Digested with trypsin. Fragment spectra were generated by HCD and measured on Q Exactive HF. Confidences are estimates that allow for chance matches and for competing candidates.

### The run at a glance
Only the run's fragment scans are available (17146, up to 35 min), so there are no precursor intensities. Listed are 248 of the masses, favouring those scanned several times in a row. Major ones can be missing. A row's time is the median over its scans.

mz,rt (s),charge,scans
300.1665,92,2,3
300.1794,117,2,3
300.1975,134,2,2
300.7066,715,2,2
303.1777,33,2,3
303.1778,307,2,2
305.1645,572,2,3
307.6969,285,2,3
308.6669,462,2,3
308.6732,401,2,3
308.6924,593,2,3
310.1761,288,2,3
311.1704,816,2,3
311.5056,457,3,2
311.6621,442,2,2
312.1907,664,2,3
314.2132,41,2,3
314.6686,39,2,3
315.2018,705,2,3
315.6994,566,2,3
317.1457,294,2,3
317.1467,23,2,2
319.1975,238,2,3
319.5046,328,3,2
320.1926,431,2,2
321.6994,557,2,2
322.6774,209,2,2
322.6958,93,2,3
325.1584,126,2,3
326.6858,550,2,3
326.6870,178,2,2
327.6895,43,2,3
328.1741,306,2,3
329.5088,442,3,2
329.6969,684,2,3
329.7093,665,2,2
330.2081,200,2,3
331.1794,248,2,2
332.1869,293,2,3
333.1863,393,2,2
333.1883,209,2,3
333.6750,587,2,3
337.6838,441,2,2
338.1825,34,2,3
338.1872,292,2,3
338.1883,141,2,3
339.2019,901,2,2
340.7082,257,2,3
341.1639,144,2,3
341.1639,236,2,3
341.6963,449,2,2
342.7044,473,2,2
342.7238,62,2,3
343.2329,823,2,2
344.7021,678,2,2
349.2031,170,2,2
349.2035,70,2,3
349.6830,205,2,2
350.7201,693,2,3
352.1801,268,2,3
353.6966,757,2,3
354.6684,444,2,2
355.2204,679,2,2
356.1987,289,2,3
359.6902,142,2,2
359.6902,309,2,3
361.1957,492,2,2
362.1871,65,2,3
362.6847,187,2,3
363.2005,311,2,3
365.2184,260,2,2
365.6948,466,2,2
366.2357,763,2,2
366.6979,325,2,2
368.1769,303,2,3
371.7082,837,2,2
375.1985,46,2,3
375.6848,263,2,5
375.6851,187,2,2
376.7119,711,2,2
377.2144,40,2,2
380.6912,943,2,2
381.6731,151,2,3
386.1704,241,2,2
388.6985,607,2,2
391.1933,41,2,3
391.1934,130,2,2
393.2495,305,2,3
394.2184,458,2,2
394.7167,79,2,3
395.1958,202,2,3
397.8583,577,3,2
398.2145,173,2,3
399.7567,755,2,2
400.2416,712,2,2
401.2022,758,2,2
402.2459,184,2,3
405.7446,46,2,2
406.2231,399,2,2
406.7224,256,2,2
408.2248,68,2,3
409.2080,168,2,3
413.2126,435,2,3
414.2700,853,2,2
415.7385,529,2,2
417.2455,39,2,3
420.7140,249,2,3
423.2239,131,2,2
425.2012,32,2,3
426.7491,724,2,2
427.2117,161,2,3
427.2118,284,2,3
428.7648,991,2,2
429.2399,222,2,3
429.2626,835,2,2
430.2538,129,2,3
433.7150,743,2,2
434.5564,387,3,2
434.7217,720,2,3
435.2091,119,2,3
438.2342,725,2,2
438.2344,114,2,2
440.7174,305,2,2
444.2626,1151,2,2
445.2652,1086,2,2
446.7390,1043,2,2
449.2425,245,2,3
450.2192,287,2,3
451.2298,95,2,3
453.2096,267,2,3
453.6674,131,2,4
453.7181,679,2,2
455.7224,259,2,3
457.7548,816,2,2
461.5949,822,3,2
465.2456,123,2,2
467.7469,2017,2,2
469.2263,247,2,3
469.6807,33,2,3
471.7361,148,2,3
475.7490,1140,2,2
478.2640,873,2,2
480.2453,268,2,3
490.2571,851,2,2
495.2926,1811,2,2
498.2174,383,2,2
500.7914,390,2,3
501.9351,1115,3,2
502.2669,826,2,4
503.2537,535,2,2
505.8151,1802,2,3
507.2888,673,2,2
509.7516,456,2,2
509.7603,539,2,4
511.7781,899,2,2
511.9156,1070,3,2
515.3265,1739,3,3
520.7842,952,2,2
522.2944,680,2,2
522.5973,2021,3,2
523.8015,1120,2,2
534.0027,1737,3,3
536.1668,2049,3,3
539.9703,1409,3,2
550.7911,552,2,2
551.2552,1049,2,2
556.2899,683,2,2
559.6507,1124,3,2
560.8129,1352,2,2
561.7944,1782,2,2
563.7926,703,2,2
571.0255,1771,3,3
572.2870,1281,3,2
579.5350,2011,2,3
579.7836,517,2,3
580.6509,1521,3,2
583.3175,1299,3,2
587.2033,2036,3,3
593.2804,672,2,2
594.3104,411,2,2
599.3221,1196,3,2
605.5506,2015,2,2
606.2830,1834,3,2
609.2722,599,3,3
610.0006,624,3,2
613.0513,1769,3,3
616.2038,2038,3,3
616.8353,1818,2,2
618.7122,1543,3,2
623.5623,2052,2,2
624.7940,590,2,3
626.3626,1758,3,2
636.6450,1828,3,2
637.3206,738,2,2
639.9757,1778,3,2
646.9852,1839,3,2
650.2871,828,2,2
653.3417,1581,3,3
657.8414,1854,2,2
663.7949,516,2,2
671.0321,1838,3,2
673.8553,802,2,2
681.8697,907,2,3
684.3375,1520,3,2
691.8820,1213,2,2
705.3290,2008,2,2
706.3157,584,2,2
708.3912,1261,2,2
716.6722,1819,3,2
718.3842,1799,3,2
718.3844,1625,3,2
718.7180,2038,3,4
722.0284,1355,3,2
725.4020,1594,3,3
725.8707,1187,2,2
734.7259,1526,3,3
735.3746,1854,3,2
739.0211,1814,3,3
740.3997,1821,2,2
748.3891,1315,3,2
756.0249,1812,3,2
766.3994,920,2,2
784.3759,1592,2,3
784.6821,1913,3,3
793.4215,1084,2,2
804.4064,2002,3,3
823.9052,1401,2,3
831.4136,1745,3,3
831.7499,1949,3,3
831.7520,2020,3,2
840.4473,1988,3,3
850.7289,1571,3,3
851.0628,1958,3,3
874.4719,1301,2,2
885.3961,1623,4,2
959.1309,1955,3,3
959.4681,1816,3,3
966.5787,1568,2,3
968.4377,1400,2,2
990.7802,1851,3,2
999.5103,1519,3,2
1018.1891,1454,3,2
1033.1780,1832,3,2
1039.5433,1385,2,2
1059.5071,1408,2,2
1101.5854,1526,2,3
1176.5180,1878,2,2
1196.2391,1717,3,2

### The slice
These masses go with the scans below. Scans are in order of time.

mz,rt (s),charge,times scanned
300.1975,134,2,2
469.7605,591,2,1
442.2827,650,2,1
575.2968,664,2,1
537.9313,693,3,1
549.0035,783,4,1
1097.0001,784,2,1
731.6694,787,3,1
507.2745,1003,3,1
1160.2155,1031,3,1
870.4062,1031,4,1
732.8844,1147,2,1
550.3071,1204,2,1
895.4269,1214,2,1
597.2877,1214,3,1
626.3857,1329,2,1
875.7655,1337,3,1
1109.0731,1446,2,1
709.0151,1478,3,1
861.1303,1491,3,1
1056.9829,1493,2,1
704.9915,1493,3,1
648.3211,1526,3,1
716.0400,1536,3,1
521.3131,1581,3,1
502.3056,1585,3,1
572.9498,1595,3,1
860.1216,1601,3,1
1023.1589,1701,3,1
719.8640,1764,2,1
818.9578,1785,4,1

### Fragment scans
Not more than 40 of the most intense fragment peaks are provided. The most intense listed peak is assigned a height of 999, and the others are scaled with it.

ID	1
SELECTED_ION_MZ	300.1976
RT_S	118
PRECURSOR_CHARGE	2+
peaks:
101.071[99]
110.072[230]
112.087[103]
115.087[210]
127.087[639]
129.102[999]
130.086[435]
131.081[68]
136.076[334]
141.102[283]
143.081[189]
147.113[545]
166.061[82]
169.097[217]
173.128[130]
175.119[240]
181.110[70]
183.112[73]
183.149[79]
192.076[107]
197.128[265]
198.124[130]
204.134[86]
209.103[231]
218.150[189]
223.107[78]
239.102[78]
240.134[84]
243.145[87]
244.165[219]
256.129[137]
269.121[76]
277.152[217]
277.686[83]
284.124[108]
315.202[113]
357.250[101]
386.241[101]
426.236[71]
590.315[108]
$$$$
Ions assigned: no assignments
Rank 1: no peptide assigned

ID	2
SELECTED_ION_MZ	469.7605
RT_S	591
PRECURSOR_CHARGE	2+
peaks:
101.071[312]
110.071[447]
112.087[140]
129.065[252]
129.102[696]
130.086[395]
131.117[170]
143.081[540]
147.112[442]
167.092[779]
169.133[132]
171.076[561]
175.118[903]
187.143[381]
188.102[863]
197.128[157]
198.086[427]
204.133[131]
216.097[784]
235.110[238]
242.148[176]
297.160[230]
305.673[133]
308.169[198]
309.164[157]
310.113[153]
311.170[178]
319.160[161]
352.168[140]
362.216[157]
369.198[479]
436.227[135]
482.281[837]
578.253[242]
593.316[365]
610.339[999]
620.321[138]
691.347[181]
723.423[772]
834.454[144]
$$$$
Ions assigned: {"y_6": 610.339, "y_1": 175.118, "a_3": 188.102, "b_3": 216.097, "y_7": 723.423, "y_3": 369.198, "H immonium": 110.071, "b_3-H2O": 198.086, "y_6-NH3": 593.316, "AG-CO internal": 101.071, "AG internal": 129.065, "y_6-NH3++": 297.160, "b_4-H2O": 311.170, "AVA internal": 242.148, "y_7++": 362.216, "y_3-NH3": 352.168, "R-NH3 immonium": 112.087, "y_6++": 305.673}
Rank 1: GSALAVAGHR [moderate]

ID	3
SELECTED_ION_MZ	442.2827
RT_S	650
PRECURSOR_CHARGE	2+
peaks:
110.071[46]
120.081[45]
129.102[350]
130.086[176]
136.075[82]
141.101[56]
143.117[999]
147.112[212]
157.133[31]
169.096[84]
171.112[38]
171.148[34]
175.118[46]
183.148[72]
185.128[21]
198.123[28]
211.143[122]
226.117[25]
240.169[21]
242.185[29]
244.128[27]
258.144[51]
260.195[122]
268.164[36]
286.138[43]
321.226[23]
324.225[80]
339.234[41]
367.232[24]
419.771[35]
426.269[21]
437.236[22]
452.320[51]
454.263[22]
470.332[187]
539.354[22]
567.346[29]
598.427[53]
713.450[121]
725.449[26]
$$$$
Ions assigned: {"a_1": 143.117, "y_1-H2O": 129.102, "y_1": 147.112, "y_4": 470.332, "y_1-NH3": 130.086, "PI internal": 211.143, "y_2": 260.195, "y_6": 713.450, "PIL internal": 324.225, "PI-CO internal": 183.148, "y_5": 598.427, "a_2": 258.144, "y_4-H2O": 452.320, "b_2": 286.138, "b_1": 171.112, "y_2-H2O": 242.185, "DK internal": 244.128, "DKPI internal": 454.263}
Rank 1: (+57.02)-IDKPILK [high]

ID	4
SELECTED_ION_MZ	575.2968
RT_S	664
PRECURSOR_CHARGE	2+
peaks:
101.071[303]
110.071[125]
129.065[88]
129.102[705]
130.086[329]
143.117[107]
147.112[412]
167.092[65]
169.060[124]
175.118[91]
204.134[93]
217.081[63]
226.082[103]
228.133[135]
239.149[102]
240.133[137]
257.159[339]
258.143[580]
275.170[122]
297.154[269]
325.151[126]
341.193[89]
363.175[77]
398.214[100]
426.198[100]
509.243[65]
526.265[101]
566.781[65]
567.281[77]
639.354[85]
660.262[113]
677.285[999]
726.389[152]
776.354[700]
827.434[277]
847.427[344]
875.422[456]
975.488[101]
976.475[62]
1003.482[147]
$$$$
Ions assigned: {"b_5": 677.285, "y_1-H2O": 129.102, "b_6": 776.354, "y_2-NH3": 258.143, "b_7": 875.422, "y_1": 147.112, "a_7": 847.427, "y_2-H2O": 257.159, "y_1-NH3": 130.086, "Q immonium": 101.071, "b_8": 1003.482, "VQ internal": 228.133, "y_2": 275.170, "b_5-NH3": 660.262, "a_8": 975.488, "prec-NH3++ iso1": 567.281, "prec-NH3++": 566.781}
Rank 1: RFEEDVVQK [moderate]; RFDEEVVQK [very low]
Another sequence also explains some of the peaks.

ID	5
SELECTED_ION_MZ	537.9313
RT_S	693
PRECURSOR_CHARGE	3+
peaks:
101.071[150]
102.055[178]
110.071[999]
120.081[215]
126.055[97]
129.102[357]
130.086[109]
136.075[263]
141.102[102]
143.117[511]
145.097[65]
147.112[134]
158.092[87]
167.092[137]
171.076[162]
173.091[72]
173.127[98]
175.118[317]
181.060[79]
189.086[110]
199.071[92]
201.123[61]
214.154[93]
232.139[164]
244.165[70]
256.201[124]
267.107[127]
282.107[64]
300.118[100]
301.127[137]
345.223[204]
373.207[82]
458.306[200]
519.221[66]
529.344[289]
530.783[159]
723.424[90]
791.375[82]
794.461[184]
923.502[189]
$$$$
Ions assigned: {"H immonium": 110.071, "y_1": 175.118, "y_5": 529.344, "Y immonium": 136.075, "y_3": 345.223, "y_4": 458.306, "y_9": 923.502, "y_8": 794.461, "a_1": 102.055, "y_2": 232.139, "y_10++": 530.783, "YH internal": 301.127, "HE internal": 267.107, "a_2": 189.086, "b_3-H2O": 300.118, "b_2-H2O": 199.071, "y_7": 723.424, "y_1-NH3": 158.092, "TA internal": 173.091, "TA-CO internal": 145.097}
Rank 1: ESTAYHEAGHAIIGR [very high]

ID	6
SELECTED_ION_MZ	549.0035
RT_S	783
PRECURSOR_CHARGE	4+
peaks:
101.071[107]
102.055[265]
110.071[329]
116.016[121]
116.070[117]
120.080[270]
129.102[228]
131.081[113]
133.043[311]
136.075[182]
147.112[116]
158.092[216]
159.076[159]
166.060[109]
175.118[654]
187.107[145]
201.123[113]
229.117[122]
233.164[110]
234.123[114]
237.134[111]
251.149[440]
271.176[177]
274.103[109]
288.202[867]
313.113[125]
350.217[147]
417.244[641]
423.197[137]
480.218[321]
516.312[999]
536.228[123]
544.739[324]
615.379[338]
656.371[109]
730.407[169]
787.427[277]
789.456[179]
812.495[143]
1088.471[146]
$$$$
Ions assigned: {"y_4": 516.312, "y_2": 288.202, "y_1": 175.118, "y_3": 417.244, "b_2": 251.149, "y_5": 615.379, "H immonium": 110.071, "b_9++": 544.739, "b_8++": 480.218, "C(cam) immonium": 133.043, "y_7": 787.427, "E immonium": 102.055, "y_1-NH3": 158.092, "y_2-NH3": 271.176, "y_6": 730.407, "GT internal": 159.076, "b_3": 350.217, "b_9": 1088.471, "b_7++": 423.197, "b_9-NH3++": 536.228, "VE internal": 229.117, "VE-CO internal": 201.123, "GT-CO internal": 131.081, "HV internal": 237.134, "TGD internal": 274.103}
Rank 1: LHVHDENNEC(+57.02)GTGDVVEIR [very high]

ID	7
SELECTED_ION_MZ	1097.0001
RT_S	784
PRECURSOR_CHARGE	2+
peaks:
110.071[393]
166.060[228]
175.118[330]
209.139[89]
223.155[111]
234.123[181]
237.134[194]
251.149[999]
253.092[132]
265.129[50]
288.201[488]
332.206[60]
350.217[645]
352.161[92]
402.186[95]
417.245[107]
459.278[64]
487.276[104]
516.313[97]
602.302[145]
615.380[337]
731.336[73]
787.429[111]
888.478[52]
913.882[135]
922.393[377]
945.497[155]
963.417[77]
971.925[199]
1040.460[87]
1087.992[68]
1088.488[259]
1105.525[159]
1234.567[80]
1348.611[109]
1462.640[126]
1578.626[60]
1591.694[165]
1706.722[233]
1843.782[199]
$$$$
The same neutral mass as scan 6, at another charge and at about the same time. Shared peaks include that scan's b_2, b_3, y_1, y_2, y_3, y_4, y_5 and y_7.
Ions assigned: {"b_2": 251.149, "b_3": 350.217, "y_2": 288.201, "H immonium": 110.071, "y_16++": 922.393, "y_5": 615.380, "y_1": 175.118, "y_15": 1706.722, "y_16": 1843.782, "y_17++": 971.925, "HV internal": 237.134, "y_14": 1591.694, "y_10": 1105.525, "y_9": 945.497, "b_5": 602.302, "y_16-NH3++": 913.882, "HD internal": 253.092, "y_13": 1462.640, "a_2": 223.155, "y_7": 787.429, "y_12": 1348.611, "y_3": 417.245, "b_4": 487.276, "y_4": 516.313, "VHD internal": 352.161, "HV-CO internal": 209.139, "y_18++": 1040.460, "y_11": 1234.567, "y_17-NH3++": 963.417, "prec-H2O++": 1087.992, "a_4": 459.278, "b_14": 1578.626, "b_3-H2O": 332.206, "y_8": 888.478}
Rank 1: LHVHDENNEC(+57.02)GTGDVVEIR [very high]

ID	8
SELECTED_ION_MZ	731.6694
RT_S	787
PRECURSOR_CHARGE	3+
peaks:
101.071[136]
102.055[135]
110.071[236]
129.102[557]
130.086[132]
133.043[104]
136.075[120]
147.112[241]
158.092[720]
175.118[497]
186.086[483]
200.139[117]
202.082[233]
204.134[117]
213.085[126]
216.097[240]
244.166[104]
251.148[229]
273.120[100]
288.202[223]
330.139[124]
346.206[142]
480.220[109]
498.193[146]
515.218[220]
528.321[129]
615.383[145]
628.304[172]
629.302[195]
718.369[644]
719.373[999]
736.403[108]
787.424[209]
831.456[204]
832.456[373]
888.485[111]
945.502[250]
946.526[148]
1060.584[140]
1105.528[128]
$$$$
The same neutral mass as scan 7, at another charge and at about the same time. Shared peaks include scan 7's b_2, y_1, y_2, y_5, y_7, y_8, y_9 and y_10.
Ions assigned: {"y_1-NH3": 158.092, "y_1": 175.118, "y_9": 945.502, "GTG internal": 216.097, "H immonium": 110.071, "b_2": 251.148, "y_2": 288.202, "y_7": 787.424, "y_5": 615.383, "E immonium": 102.055, "y_10": 1105.528, "y_8": 888.485, "b_8++": 480.220, "C(cam) immonium": 133.043}
Rank 1: LHVHDENNEC(+57.02)GTGDVVEIR [very high]

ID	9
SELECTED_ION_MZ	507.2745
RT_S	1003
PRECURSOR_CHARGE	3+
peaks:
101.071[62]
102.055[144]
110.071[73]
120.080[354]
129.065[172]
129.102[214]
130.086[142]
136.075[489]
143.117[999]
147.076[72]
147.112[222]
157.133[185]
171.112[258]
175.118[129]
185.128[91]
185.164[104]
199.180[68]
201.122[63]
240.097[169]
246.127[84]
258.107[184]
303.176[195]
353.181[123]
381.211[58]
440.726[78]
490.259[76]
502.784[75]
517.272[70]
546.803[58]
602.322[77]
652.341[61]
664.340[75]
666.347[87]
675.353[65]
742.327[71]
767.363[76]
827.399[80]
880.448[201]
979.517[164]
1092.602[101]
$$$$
Ions assigned: {"a_2": 143.117, "F immonium": 120.080, "b_2": 171.112, "y_1": 147.112, "y_1-H2O": 129.102, "y_7": 880.448, "EQ internal": 258.107, "EQ-H2O internal": 240.097, "y_8": 979.517, "E immonium": 102.055, "y_1-NH3": 130.086, "y_9": 1092.602, "y_11-H2O++": 666.347, "y_7++": 440.726, "y_10-NH3++": 602.322, "y_8++": 490.259, "y_6": 767.363, "y_11++": 675.353, "Q immonium": 101.071, "y_5": 652.341, "y_3": 381.211, "y_9++": 546.803}
Rank 1: AVEQLVLDRDSFK [very high]

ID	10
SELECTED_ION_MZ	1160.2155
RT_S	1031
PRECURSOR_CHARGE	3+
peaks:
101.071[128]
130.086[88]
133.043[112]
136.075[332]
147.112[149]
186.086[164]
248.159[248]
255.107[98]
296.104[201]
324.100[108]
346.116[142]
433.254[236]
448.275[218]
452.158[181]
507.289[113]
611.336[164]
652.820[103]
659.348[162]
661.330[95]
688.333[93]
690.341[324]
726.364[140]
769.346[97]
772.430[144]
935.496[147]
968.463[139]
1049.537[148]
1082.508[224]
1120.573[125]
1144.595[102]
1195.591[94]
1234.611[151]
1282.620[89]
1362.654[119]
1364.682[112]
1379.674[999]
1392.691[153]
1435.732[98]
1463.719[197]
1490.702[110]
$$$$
Ions assigned: {"y_12": 1379.674, "Y immonium": 136.075, "y_12++": 690.341, "y_2": 248.159, "b_3": 433.254, "y_9": 1082.508, "y_4": 448.275, "C(+57.02)Y-CO internal": 296.104, "b_13": 1463.719, "QC(+57.02)Y internal": 452.158, "y_5": 611.336, "NA internal": 186.086, "b_5": 659.348, "b_12": 1392.691, "b_10": 1234.611, "y_1": 147.112, "b_8": 1049.537, "b_7": 935.496, "b_6": 772.430, "GQC(+57.02) internal": 346.116, "y_6": 726.364, "y_8": 968.463, "Q immonium": 101.071, "b_9": 1120.573, "y_12-NH3": 1362.654, "C(cam) immonium": 133.043, "a_12": 1364.682, "y_13-NH3": 1490.702, "C(+57.02)Y internal": 324.100, "b_11-NH3++": 652.820, "a_13": 1435.732, "b_11++": 661.330, "y_10": 1195.591, "b_12-NH3++": 688.333, "y_11": 1282.620, "y_1-NH3": 130.086}
Rank 1: IYRPEIYNANSAAGQC(+57.02)YQPSLNNQDYSLTK [very high]

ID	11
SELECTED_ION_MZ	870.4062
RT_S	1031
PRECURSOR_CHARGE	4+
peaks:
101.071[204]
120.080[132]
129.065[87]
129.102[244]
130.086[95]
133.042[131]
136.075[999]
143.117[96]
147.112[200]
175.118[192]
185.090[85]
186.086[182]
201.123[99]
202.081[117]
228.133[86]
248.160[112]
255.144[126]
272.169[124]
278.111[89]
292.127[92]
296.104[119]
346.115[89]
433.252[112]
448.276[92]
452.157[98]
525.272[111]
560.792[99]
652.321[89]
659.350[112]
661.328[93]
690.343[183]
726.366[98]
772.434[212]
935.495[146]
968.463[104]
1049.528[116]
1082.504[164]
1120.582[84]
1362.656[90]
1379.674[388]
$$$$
Same neutral mass as scan 10, at another charge and at about the same time. Recurring here: scan 10's y_1, y_2, y_4, y_6, y_8, y_9, y_12 and y_12++.
Ions assigned: {"Y immonium": 136.075, "y_12": 1379.674, "y_1-H2O": 129.102, "b_6": 772.434, "Q immonium": 101.071, "y_1": 147.112, "y_12++": 690.343, "NA internal": 186.086, "y_9": 1082.504, "b_7": 935.495, "C(cam) immonium": 133.042, "NS internal": 202.081, "b_8": 1049.528, "y_2": 248.160, "b_5": 659.350, "b_3": 433.252, "b_8++": 525.272, "y_8": 968.463, "SL internal": 201.123, "b_9++": 560.792, "y_6": 726.366, "QC(+57.02)Y internal": 452.157, "y_1-NH3": 130.086, "b_11++": 661.328, "y_4": 448.276, "YQ internal": 292.127, "y_12-NH3": 1362.656, "GQC(+57.02) internal": 346.115, "b_11-H2O++": 652.321, "YN internal": 278.111, "AG internal": 129.065, "LN internal": 228.133, "PS internal": 185.090, "b_9": 1120.582}
Rank 1: IYRPEIYNANSAAGQC(+57.02)YQPSLNNQDYSLTK [high]

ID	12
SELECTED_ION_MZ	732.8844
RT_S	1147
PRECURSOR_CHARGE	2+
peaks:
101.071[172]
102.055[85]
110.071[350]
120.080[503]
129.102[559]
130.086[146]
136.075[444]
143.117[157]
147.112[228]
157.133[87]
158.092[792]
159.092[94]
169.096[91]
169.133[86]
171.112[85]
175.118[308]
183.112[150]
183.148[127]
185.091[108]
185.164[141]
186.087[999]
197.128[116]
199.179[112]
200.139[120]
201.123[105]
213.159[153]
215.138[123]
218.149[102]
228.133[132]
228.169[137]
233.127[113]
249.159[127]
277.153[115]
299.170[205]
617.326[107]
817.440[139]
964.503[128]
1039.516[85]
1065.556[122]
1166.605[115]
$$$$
Ions assigned: {"b_2": 186.087, "a_2": 158.092, "y_1-H2O": 129.102, "F immonium": 120.080, "y_1": 147.112, "b_3": 299.170, "VA-CO internal": 143.117, "y_1-NH3": 130.086, "y_8": 817.440, "y_9": 964.503, "LT internal": 215.138, "y_10": 1065.556, "y_2-H2O": 200.139, "LT-H2O internal": 197.128, "y_11": 1166.605, "y_6": 617.326, "y_2-NH3": 201.123, "y_2": 218.149, "VA internal": 171.112}
Rank 1: (+57.02)-GALTTFSIANDVAK [moderate]

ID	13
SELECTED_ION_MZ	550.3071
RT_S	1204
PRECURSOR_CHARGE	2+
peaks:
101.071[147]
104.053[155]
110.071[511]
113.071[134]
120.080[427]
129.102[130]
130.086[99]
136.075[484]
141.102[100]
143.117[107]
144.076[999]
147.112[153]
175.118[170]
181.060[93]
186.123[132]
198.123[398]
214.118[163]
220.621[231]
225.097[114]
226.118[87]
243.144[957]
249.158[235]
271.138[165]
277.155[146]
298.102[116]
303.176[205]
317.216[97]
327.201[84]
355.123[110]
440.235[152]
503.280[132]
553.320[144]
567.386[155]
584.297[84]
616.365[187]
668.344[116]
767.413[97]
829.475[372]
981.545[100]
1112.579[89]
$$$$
Ions assigned: {"a_3": 243.144, "y_6": 829.475, "y_4": 616.365, "y_1": 175.118, "b_3": 271.138, "a_1": 101.071}
Rank 1: QAANVRERR [high]

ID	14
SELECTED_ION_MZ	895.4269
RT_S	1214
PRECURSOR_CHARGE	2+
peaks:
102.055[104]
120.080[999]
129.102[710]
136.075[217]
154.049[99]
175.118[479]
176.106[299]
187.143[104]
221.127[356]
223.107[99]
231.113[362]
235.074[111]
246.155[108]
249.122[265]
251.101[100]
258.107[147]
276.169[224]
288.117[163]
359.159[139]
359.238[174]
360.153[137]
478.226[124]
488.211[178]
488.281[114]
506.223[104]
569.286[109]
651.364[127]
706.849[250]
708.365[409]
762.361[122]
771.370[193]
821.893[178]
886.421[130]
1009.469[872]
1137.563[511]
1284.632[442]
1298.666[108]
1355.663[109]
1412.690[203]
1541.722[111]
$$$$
Ions assigned: {"F immonium": 120.080, "y_8": 1009.469, "y_9": 1137.563, "y_1": 175.118, "y_10": 1284.632, "y_6": 708.365, "b_2-H2O": 231.113, "a_2": 221.127, "b_2": 249.122, "y_12++": 706.849, "FK internal": 276.169, "Y immonium": 136.075, "y_12": 1412.690, "y_13++": 771.370, "b_5-H2O": 488.211, "y_14++": 821.893, "y_3": 359.238, "TEG internal": 288.117, "EGA internal": 258.107, "b_3-H2O": 360.153, "prec-H2O++": 886.421, "a_5": 478.226, "y_13-H2O++": 762.361, "y_4": 488.281, "y_13": 1541.722, "y_9++": 569.286, "y_11": 1355.663, "y_2": 246.155, "E immonium": 102.055, "b_5": 506.223}
Rank 1: FTEGAFKDWGYELAR [very high]

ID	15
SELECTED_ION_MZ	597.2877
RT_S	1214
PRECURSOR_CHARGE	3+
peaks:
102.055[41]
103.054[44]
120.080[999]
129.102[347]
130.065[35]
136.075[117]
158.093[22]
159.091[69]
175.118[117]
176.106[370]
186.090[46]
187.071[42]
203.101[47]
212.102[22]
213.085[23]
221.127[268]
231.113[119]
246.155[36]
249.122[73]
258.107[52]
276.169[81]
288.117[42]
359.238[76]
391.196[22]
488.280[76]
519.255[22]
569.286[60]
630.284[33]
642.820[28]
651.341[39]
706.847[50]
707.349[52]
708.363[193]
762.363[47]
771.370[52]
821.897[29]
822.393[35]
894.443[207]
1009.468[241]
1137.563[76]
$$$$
The same neutral mass as scan 14, at another charge and at about the same time. The peaks in common include scan 14's y_4, y_6, y_8, y_9, y_9++, y_12++, y_13++ and y_14++.
Ions assigned: {"F immonium": 120.080, "a_2": 221.127, "y_8": 1009.468, "y_7": 894.443, "y_6": 708.363, "b_2-H2O": 231.113, "y_1": 175.118, "Y immonium": 136.075, "FK internal": 276.169, "y_4": 488.280, "y_9": 1137.563, "y_3": 359.238, "b_2": 249.122, "W immonium": 159.091, "y_9++": 569.286, "EGA internal": 258.107, "y_13++": 771.370, "y_12++ iso1": 707.349, "y_12++": 706.847, "y_13-H2O++": 762.363, "EG internal": 187.071, "TEG internal": 288.117, "E immonium": 102.055, "y_5": 651.341, "y_2": 246.155, "y_14++ iso1": 822.393, "y_14++": 821.897, "y_10++": 642.820, "b_7++": 391.196, "y_1-NH3": 158.093}
Rank 1: FTEGAFKDWGYELAR [very high]

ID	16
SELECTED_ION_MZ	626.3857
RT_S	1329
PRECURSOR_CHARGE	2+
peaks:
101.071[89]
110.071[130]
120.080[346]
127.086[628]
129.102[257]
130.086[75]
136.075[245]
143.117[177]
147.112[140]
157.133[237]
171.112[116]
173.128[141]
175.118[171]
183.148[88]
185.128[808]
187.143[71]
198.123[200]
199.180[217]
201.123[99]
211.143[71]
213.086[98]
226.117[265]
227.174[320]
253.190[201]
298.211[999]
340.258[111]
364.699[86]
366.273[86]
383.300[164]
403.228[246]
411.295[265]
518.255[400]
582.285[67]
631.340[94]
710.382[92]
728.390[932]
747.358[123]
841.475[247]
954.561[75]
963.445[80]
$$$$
Ions assigned: no assignments
Rank 1: unknown

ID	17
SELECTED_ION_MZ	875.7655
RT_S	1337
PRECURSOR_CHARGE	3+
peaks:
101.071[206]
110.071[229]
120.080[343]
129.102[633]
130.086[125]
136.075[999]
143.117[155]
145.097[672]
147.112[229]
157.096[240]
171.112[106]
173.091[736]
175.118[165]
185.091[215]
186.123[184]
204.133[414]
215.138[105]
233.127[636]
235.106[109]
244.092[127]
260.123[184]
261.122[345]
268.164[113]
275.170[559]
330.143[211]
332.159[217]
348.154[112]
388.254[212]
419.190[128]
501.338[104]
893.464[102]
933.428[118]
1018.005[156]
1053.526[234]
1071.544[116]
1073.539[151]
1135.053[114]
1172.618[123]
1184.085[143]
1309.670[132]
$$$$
Ions assigned: {"Y immonium": 136.075, "b_2": 173.091, "a_2": 145.097, "PY-CO internal": 233.127, "y_1-H2O": 129.102, "y_3": 275.170, "y_2": 204.133, "PY internal": 261.122, "SP-CO internal": 157.096, "y_19++": 1053.526, "y_1": 147.112, "H immonium": 110.071, "PYA internal": 332.159, "SP internal": 185.091, "y_4": 388.254, "SPY-H2O internal": 330.143, "Q immonium": 101.071, "y_2-H2O": 186.123, "b_3": 260.123, "y_18++": 1018.005, "y_10": 1073.539, "y_12": 1309.670, "ASPY internal": 419.190, "EN internal": 244.092, "y_1-NH3": 130.086, "y_11": 1172.618, "y_20++": 1135.053, "SPY internal": 348.154, "YA internal": 235.106, "y_5": 501.338}
Rank 1: TASPYASYLQYAHVENVDDIIAGK [very high]

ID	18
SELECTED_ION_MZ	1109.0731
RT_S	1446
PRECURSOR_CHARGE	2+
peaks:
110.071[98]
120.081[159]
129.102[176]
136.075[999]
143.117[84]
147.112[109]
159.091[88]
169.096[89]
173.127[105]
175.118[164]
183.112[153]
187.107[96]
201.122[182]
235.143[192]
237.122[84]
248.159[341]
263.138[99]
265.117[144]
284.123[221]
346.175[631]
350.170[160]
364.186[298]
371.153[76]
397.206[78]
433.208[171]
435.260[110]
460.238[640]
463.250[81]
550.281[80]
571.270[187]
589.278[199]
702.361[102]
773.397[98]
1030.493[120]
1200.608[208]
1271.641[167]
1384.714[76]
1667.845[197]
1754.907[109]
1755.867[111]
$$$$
Ions assigned: {"Y immonium": 136.075, "y_4": 460.238, "b_3-H2O": 346.175, "y_2": 248.159, "b_3": 364.186, "PAD internal": 284.123, "y_11": 1200.608, "y_5": 589.278, "y_16": 1667.845, "YV-CO internal": 235.143, "y_5-H2O": 571.270, "b_2": 201.122, "y_1-H2O": 129.102, "y_12": 1271.641, "YVS internal": 350.170, "b_2-H2O": 183.112, "TY internal": 265.117, "y_9": 1030.493, "a_4": 435.260, "y_1": 147.112, "a_2": 173.127, "y_6": 702.361, "YV internal": 263.138, "y_7": 773.397, "VS internal": 187.107, "PA internal": 169.096, "TY-CO internal": 237.122, "b_4": 463.250, "b_5": 550.281, "PADL internal": 397.206, "y_13": 1384.714, "SPAD internal": 371.153}
Rank 1: VTYVSPADLAGLEQAIEPDTK [high]

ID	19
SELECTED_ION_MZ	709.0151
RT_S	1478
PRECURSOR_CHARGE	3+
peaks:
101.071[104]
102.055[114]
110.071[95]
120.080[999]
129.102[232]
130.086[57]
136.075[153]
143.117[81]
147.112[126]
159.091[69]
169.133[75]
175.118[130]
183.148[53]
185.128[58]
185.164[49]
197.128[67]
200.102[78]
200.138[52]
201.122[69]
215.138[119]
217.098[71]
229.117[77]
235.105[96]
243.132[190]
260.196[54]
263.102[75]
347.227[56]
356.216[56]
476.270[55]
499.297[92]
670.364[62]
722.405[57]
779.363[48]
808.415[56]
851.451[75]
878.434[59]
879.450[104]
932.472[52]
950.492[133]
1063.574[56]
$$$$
Ions assigned: {"F immonium": 120.080, "y_1-H2O": 129.102, "y_1": 147.112, "E immonium": 102.055, "a_2": 235.105, "b_2": 263.102, "y_7": 851.451, "y_1-NH3": 130.086, "y_6": 722.405, "y_3": 347.227, "y_4": 476.270, "y_2": 260.196}
Rank 1: FDDTNPVKEDIEFVESIK [high]

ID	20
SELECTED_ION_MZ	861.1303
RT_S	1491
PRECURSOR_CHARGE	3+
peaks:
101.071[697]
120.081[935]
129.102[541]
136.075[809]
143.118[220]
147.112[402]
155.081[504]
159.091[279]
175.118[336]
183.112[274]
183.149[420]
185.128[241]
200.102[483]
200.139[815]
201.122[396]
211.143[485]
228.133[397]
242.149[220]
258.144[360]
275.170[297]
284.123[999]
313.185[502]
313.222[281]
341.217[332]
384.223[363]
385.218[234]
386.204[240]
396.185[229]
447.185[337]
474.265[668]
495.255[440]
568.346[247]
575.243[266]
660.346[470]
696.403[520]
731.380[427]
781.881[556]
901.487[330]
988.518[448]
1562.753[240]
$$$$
Ions assigned: {"PGE internal": 284.123, "Y immonium": 136.075, "a_1": 101.071, "y_4": 474.265, "y_14++": 781.881, "y_1-H2O": 129.102, "b_7": 696.403, "PG internal": 155.081, "b_3": 313.185, "PL internal": 211.143, "b_2": 200.102, "y_5": 660.346, "y_9": 988.518, "b_5-NH3": 495.255, "y_6": 731.380, "PL-CO internal": 183.149, "y_1": 147.112, "ALQA internal": 384.223, "y_2-NH3": 258.144, "PGEY internal": 447.185, "y_8": 901.487, "y_2": 275.170, "W immonium": 159.091, "PGEYQ internal": 575.243, "AL internal": 185.128, "y_3-NH3": 386.204, "y_14": 1562.753, "y_3-H2O": 385.218, "LQ internal": 242.149}
Rank 1: QALQALAPLLPGEYQSGLAWAQQK [high]

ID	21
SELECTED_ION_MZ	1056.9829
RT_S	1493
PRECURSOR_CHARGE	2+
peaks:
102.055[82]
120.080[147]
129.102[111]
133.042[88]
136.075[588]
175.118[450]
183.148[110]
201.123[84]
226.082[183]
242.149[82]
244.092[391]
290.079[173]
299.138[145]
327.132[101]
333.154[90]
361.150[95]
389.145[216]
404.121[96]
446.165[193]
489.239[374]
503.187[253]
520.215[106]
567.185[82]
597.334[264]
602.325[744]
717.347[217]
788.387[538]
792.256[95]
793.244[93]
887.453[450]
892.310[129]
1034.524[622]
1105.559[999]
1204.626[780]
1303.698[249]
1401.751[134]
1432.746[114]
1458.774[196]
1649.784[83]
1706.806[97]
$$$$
Ions assigned: {"y_10": 1105.559, "y_11": 1204.626, "y_5": 602.325, "y_9": 1034.524, "Y immonium": 136.075, "y_7": 788.387, "y_8": 887.453, "y_1": 175.118, "b_2": 244.092, "y_4": 489.239, "b_5-H2O": 503.187, "y_12": 1303.698, "y_6": 717.347, "b_3-H2O": 389.145, "b_4-H2O": 446.165, "b_2-H2O": 226.082, "C(+57.02)E internal": 290.079, "F immonium": 120.080, "b_8-NH3": 892.310, "y_13": 1432.746, "y_16": 1706.806, "GGC(+57.02)E internal": 404.121, "b_7-H2O": 792.256, "b_7-NH3": 793.244, "C(cam) immonium": 133.042, "y_15": 1649.784, "a_1": 102.055}
Rank 1: ENYGGC(+57.02)EVVAFVADIGQER [very high]

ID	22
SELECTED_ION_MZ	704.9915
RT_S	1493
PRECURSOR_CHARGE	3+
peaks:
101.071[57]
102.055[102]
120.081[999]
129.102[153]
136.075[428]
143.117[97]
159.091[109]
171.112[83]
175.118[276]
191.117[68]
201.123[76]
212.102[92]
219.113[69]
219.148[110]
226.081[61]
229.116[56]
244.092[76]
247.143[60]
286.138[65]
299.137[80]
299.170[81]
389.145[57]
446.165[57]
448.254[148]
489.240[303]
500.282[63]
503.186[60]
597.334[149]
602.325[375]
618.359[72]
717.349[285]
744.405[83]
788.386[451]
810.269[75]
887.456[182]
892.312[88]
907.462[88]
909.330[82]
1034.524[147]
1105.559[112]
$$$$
The same neutral mass as scan 21, in a different charge state and at about the same time. Recurring here: that scan's y_1, y_4, y_5, y_6, y_7, y_8, y_9 and y_10.
Ions assigned: {"F immonium": 120.081, "y_7": 788.386, "Y immonium": 136.075, "y_5": 602.325, "y_4": 489.240, "y_6": 717.349, "y_1": 175.118, "y_8": 887.456, "y_9": 1034.524, "y_10": 1105.559, "FV-CO internal": 219.148, "a_1": 102.055, "VA-CO internal": 143.117, "b_8-NH3": 892.312, "VA internal": 171.112, "b_8": 909.330, "IGQ internal": 299.170, "b_2": 244.092, "EV-CO internal": 201.123, "b_7": 810.269, "AF internal": 219.113, "AF-CO internal": 191.117, "VAD internal": 286.138, "b_2-H2O": 226.081, "FV internal": 247.143, "b_5-H2O": 503.186, "b_3-H2O": 389.145, "b_4-H2O": 446.165, "Q immonium": 101.071, "EV internal": 229.116}
Rank 1: ENYGGC(+57.02)EVVAFVADIGQER [very high]

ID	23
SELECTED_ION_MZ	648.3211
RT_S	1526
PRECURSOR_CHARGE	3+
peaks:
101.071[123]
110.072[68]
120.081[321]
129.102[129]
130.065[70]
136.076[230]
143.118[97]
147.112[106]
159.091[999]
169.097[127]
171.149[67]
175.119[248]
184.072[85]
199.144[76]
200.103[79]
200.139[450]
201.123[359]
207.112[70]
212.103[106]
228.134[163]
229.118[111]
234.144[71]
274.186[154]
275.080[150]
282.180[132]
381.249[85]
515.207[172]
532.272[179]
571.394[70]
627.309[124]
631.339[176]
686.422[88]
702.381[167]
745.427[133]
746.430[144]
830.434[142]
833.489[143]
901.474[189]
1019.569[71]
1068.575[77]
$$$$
Ions assigned: {"W immonium": 159.091, "a_2": 201.123, "y_1": 175.119, "y_8": 901.474, "y_4": 532.272, "y_5": 631.339, "PSSQD internal": 515.207, "y_6": 702.381, "y_2": 274.186, "y_7": 830.434, "Q immonium": 101.071, "b_2": 229.118, "AQ internal": 200.103}
Rank 1: DIWPSSQDIAQAVEEVR [very high]

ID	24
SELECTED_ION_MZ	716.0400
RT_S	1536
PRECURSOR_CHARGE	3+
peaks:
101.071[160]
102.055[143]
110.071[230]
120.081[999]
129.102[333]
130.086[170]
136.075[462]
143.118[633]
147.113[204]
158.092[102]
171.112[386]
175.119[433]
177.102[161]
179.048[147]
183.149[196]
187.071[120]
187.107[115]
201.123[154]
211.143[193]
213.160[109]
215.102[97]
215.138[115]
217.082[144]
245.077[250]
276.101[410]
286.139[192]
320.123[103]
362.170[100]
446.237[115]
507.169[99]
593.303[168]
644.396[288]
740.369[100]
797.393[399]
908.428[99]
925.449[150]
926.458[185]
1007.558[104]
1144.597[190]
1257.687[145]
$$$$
Ions assigned: {"F immonium": 120.081, "a_2": 143.118, "b_2": 171.112, "y_1-H2O": 129.102, "y_6": 644.396, "H immonium": 110.071, "y_1": 147.113, "b_3": 286.139, "y_10": 1144.597, "y_1-NH3": 130.086, "y_11": 1257.687, "E immonium": 102.055, "FDV internal": 362.170, "DEFD internal": 507.169}
Rank 1: VADEFDVLIDFTHPSVTLK [high]

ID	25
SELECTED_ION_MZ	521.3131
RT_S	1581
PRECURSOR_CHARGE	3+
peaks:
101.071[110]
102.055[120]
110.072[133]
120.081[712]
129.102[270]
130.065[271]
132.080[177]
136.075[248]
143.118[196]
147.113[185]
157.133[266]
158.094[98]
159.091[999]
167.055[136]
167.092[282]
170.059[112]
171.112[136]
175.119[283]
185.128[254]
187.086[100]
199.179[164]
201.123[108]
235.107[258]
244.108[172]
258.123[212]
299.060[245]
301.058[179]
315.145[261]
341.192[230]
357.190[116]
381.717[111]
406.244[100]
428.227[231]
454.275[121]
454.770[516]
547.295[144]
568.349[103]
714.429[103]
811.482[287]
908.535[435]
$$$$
Ions assigned: {"W immonium": 159.091, "F immonium": 120.081, "y_7++": 454.770, "y_7": 908.535, "y_6": 811.482, "y_1-H2O": 129.102, "AI-CO internal": 157.133, "GWA internal": 315.145, "AI internal": 185.128, "b_4": 428.227, "y_2": 341.192, "WA internal": 258.123, "a_2": 143.118, "y_1": 147.113, "GW internal": 244.108, "b_2": 171.112, "H immonium": 110.072, "y_3": 454.275, "b_3": 357.190, "PPFLL internal": 568.349, "y_5": 714.429, "y_6++": 406.244}
Rank 1: LGWAILPPFLLH(+57.02)K [high]

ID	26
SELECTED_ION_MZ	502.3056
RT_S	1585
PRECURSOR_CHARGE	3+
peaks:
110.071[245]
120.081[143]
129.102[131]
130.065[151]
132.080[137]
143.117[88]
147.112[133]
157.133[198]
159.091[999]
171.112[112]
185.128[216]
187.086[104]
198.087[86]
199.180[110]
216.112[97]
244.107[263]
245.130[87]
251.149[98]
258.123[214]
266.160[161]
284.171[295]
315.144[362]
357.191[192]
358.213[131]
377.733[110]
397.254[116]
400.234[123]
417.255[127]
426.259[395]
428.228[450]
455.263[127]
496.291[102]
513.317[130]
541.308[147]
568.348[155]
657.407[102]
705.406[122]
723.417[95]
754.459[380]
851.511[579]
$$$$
Against scan 25, this peptide measures about 57.02 Da lighter. Recurring here: that scan's b_2, b_3, b_4 and y_1. Moved by the same mass, divided by the ion's charge: scan 25's y_2 to 284.171, y_3 to 397.254, y_5 to 657.407, y_6 to 754.459, y_6++ to 377.733.
Ions assigned: {"W immonium": 159.091, "y_7": 851.511, "b_4": 428.228, "y_7++": 426.259, "y_6": 754.459, "GWA internal": 315.144, "y_2": 284.171, "GW internal": 244.107, "H immonium": 110.071, "AI internal": 185.128, "WA internal": 258.123, "AI-CO internal": 157.133, "b_3": 357.191, "y_2-H2O": 266.160, "PPFLL internal": 568.348, "b_5": 541.308, "F immonium": 120.081, "y_1": 147.112, "y_1-H2O": 129.102, "PFL internal": 358.213, "a_5": 513.317, "LPPF internal": 455.263, "a_4": 400.234, "PPFLLH internal": 705.406, "y_3": 397.254, "b_2": 171.112, "y_6++": 377.733, "y_5": 657.407, "LH internal": 251.149, "GW-CO internal": 216.112, "a_2": 143.117, "PF internal": 245.130}
Rank 1: LGWAILPPFLLHK [very high]

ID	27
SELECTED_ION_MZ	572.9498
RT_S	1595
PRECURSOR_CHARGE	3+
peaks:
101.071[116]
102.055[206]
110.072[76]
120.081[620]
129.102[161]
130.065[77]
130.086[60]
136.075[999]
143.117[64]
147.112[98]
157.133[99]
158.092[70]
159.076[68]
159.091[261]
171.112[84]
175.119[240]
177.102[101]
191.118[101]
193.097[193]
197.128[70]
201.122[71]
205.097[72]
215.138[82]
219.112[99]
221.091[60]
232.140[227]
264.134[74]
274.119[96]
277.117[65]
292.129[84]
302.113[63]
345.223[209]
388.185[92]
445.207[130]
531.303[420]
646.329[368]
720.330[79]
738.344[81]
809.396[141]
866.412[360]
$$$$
Ions assigned: {"Y immonium": 136.075, "F immonium": 120.081, "y_4": 531.303, "y_5": 646.329, "y_7": 866.412, "W immonium": 159.091, "y_1": 175.119, "y_2": 232.140, "y_3": 345.223, "E immonium": 102.055, "GY-CO internal": 193.097, "y_6": 809.396, "b_4-NH3": 445.207, "a_1": 101.071, "GF-CO internal": 177.102, "b_2-H2O": 274.119, "b_3-NH3": 388.185, "b_2": 292.129, "LG internal": 171.112, "b_6": 738.344, "b_6-H2O": 720.330, "a_2": 264.134, "GF internal": 205.097, "y_1-NH3": 158.092, "FE internal": 277.117, "LG-CO internal": 143.117, "DW internal": 302.113, "GY internal": 221.091}
Rank 1: QYLGFELGYDWLGR [very high]

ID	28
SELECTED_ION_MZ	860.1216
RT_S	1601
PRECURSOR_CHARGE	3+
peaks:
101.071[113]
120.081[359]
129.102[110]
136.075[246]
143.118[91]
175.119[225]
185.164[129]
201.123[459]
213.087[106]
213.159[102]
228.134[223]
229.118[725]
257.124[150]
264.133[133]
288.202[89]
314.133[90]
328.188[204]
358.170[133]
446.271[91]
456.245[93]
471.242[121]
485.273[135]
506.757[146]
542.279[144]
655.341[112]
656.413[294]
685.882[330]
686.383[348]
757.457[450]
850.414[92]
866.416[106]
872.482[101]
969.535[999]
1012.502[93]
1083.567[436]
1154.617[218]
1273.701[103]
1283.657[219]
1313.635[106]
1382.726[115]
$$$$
Ions assigned: {"y_9": 969.535, "b_2": 229.118, "a_2": 201.123, "y_7": 757.457, "y_10": 1083.567, "y_6": 656.413, "y_1": 175.119, "VQ internal": 228.134, "y_12": 1283.657, "y_11": 1154.617, "b_3": 328.188, "QQ internal": 257.124, "y_9++": 485.273, "QAAS internal": 358.170, "LV-CO internal": 185.164, "y_13": 1382.726, "Q immonium": 101.071, "b_6": 655.341, "PD internal": 213.087, "LV internal": 213.159, "y_8": 872.482, "b_11": 1012.502, "b_4": 456.245, "y_4": 446.271, "PDT internal": 314.133, "y_2": 288.202}
Rank 1: DLVQQAASGAAALVEANPDTPLGTLR [very high]

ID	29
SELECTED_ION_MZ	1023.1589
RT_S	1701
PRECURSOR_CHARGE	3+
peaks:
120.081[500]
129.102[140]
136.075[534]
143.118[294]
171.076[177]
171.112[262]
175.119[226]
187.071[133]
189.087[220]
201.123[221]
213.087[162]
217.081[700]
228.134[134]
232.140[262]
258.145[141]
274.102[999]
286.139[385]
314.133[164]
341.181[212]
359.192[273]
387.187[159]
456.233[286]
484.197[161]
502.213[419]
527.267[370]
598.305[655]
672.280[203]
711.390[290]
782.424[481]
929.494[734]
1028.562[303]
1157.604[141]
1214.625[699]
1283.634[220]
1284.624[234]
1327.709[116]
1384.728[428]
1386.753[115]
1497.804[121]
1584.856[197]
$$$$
Ions assigned: {"b_3": 274.102, "y_9": 929.494, "b_2": 217.081, "y_12": 1214.625, "y_6": 598.305, "Y immonium": 136.075, "F immonium": 120.081, "y_8": 782.424, "y_14": 1384.728, "b_5": 502.213, "DGL internal": 286.139, "y_5": 527.267, "y_10": 1028.562, "GL-CO internal": 143.118, "y_7": 711.390, "y_4": 456.233, "a_4": 359.192, "GL internal": 171.112, "y_2": 232.140, "y_1": 175.119, "SL internal": 201.123, "a_2": 189.087, "y_25++": 1283.634, "y_16": 1584.856, "PDT internal": 314.133, "DP internal": 213.087, "b_4": 387.187, "SLG internal": 258.145, "y_11": 1157.604, "GLG internal": 228.134, "AD internal": 187.071, "y_15": 1497.804, "y_13": 1327.709}
Rank 1: TDGLDPDTATADFYSLGLGEVFAIAASHGR [very high]

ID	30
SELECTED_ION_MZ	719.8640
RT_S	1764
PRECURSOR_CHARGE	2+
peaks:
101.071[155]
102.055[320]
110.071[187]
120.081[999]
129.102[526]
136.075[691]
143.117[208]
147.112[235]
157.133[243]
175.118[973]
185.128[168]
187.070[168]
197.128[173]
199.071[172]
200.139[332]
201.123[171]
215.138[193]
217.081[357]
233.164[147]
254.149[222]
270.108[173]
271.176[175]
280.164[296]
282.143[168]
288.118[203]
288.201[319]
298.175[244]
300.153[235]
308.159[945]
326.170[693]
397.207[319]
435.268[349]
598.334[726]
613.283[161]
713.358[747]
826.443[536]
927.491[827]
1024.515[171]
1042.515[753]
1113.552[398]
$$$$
Ions assigned: {"F immonium": 120.081, "y_1": 175.118, "b_3-H2O": 308.159, "y_7": 927.491, "y_8": 1042.515, "y_5": 713.358, "y_4": 598.334, "b_3": 326.170, "Y immonium": 136.075, "y_6": 826.443, "y_9": 1113.552, "DT internal": 217.081, "y_3": 435.268, "b_4": 397.207, "y_2": 288.201, "a_3": 298.175, "IA-CO internal": 157.133, "IAD internal": 300.153, "ADT internal": 288.118, "TI internal": 215.138, "y_2-NH3": 271.176, "ADT-H2O internal": 270.108, "TI-H2O internal": 197.128, "DT-H2O internal": 199.071, "IA internal": 185.128, "AD internal": 187.070, "b_6": 613.283, "Q immonium": 101.071}
Rank 1: (-17.03)-QTIADTLDYFLR [very high]

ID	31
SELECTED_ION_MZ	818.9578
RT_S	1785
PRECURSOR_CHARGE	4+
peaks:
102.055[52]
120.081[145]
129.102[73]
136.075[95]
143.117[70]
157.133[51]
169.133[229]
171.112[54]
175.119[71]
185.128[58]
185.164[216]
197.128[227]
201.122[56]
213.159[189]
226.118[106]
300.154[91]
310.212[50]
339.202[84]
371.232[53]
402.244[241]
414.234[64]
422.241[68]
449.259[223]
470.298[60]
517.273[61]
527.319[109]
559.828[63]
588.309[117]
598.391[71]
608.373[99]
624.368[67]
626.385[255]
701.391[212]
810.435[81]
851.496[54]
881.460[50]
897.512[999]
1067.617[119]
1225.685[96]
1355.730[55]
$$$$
Ions assigned: {"y_9": 897.512, "b_7": 626.385, "y_4": 402.244, "VP-CO internal": 169.133, "VP internal": 197.128, "y_9++": 449.259, "a_2": 185.164, "y_7": 701.391, "b_2": 213.159, "y_11": 1067.617, "y_6": 588.309, "b_6": 527.319, "PQ internal": 226.118, "b_7-H2O": 608.373, "y_13": 1225.685, "IAD internal": 300.154, "PQI internal": 339.202, "y_1": 175.119, "a_7": 598.391, "AV-CO internal": 143.117, "PQITAI internal": 624.368, "QITA internal": 414.234, "y_5": 517.273, "b_5": 470.298, "AI internal": 185.128, "VT internal": 201.122, "AV internal": 171.112, "b_9": 851.496, "b_4": 371.232, "E immonium": 102.055, "AI-CO internal": 157.133, "IPV internal": 310.212}
Rank 1: IVTGVGVPQITAIADAVEALEGTGIPVIADGGIR [high]

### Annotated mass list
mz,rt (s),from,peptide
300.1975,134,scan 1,unknown
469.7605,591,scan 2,GSALAVAGHR (uncertain)
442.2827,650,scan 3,(+57.02)-IDKPILK
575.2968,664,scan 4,RFEEDVVQK (uncertain)
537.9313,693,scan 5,ESTAYHEAGHAIIGR
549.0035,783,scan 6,LHVHDENNEC(+57.02)GTGDVVEIR
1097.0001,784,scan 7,LHVHDENNEC(+57.02)GTGDVVEIR
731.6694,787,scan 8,LHVHDENNEC(+57.02)GTGDVVEIR
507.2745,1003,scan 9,AVEQLVLDRDSFK
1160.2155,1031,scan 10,IYRPEIYNANSAAGQC(+57.02)YQPSLNNQDYSLTK
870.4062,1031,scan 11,IYRPEIYNANSAAGQC(+57.02)YQPSLNNQDYSLTK
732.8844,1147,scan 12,(+57.02)-GALTTFSIANDVAK (uncertain)
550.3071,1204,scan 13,QAANVRERR
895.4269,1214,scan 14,FTEGAFKDWGYELAR
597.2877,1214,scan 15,FTEGAFKDWGYELAR
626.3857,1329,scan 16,unknown
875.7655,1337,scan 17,TASPYASYLQYAHVENVDDIIAGK
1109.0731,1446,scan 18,VTYVSPADLAGLEQAIEPDTK
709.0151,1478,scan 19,FDDTNPVKEDIEFVESIK
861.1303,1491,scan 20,QALQALAPLLPGEYQSGLAWAQQK
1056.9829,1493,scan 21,ENYGGC(+57.02)EVVAFVADIGQER
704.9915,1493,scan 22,ENYGGC(+57.02)EVVAFVADIGQER
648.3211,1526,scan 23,DIWPSSQDIAQAVEEVR
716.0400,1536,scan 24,VADEFDVLIDFTHPSVTLK
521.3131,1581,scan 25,LGWAILPPFLLH(+57.02)K
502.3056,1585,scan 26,LGWAILPPFLLHK
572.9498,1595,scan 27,QYLGFELGYDWLGR
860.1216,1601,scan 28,DLVQQAASGAAALVEANPDTPLGTLR
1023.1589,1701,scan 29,TDGLDPDTATADFYSLGLGEVFAIAASHGR
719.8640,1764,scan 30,(-17.03)-QTIADTLDYFLR
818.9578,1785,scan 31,IVTGVGVPQITAIADAVEALEGTGIPVIADGGIR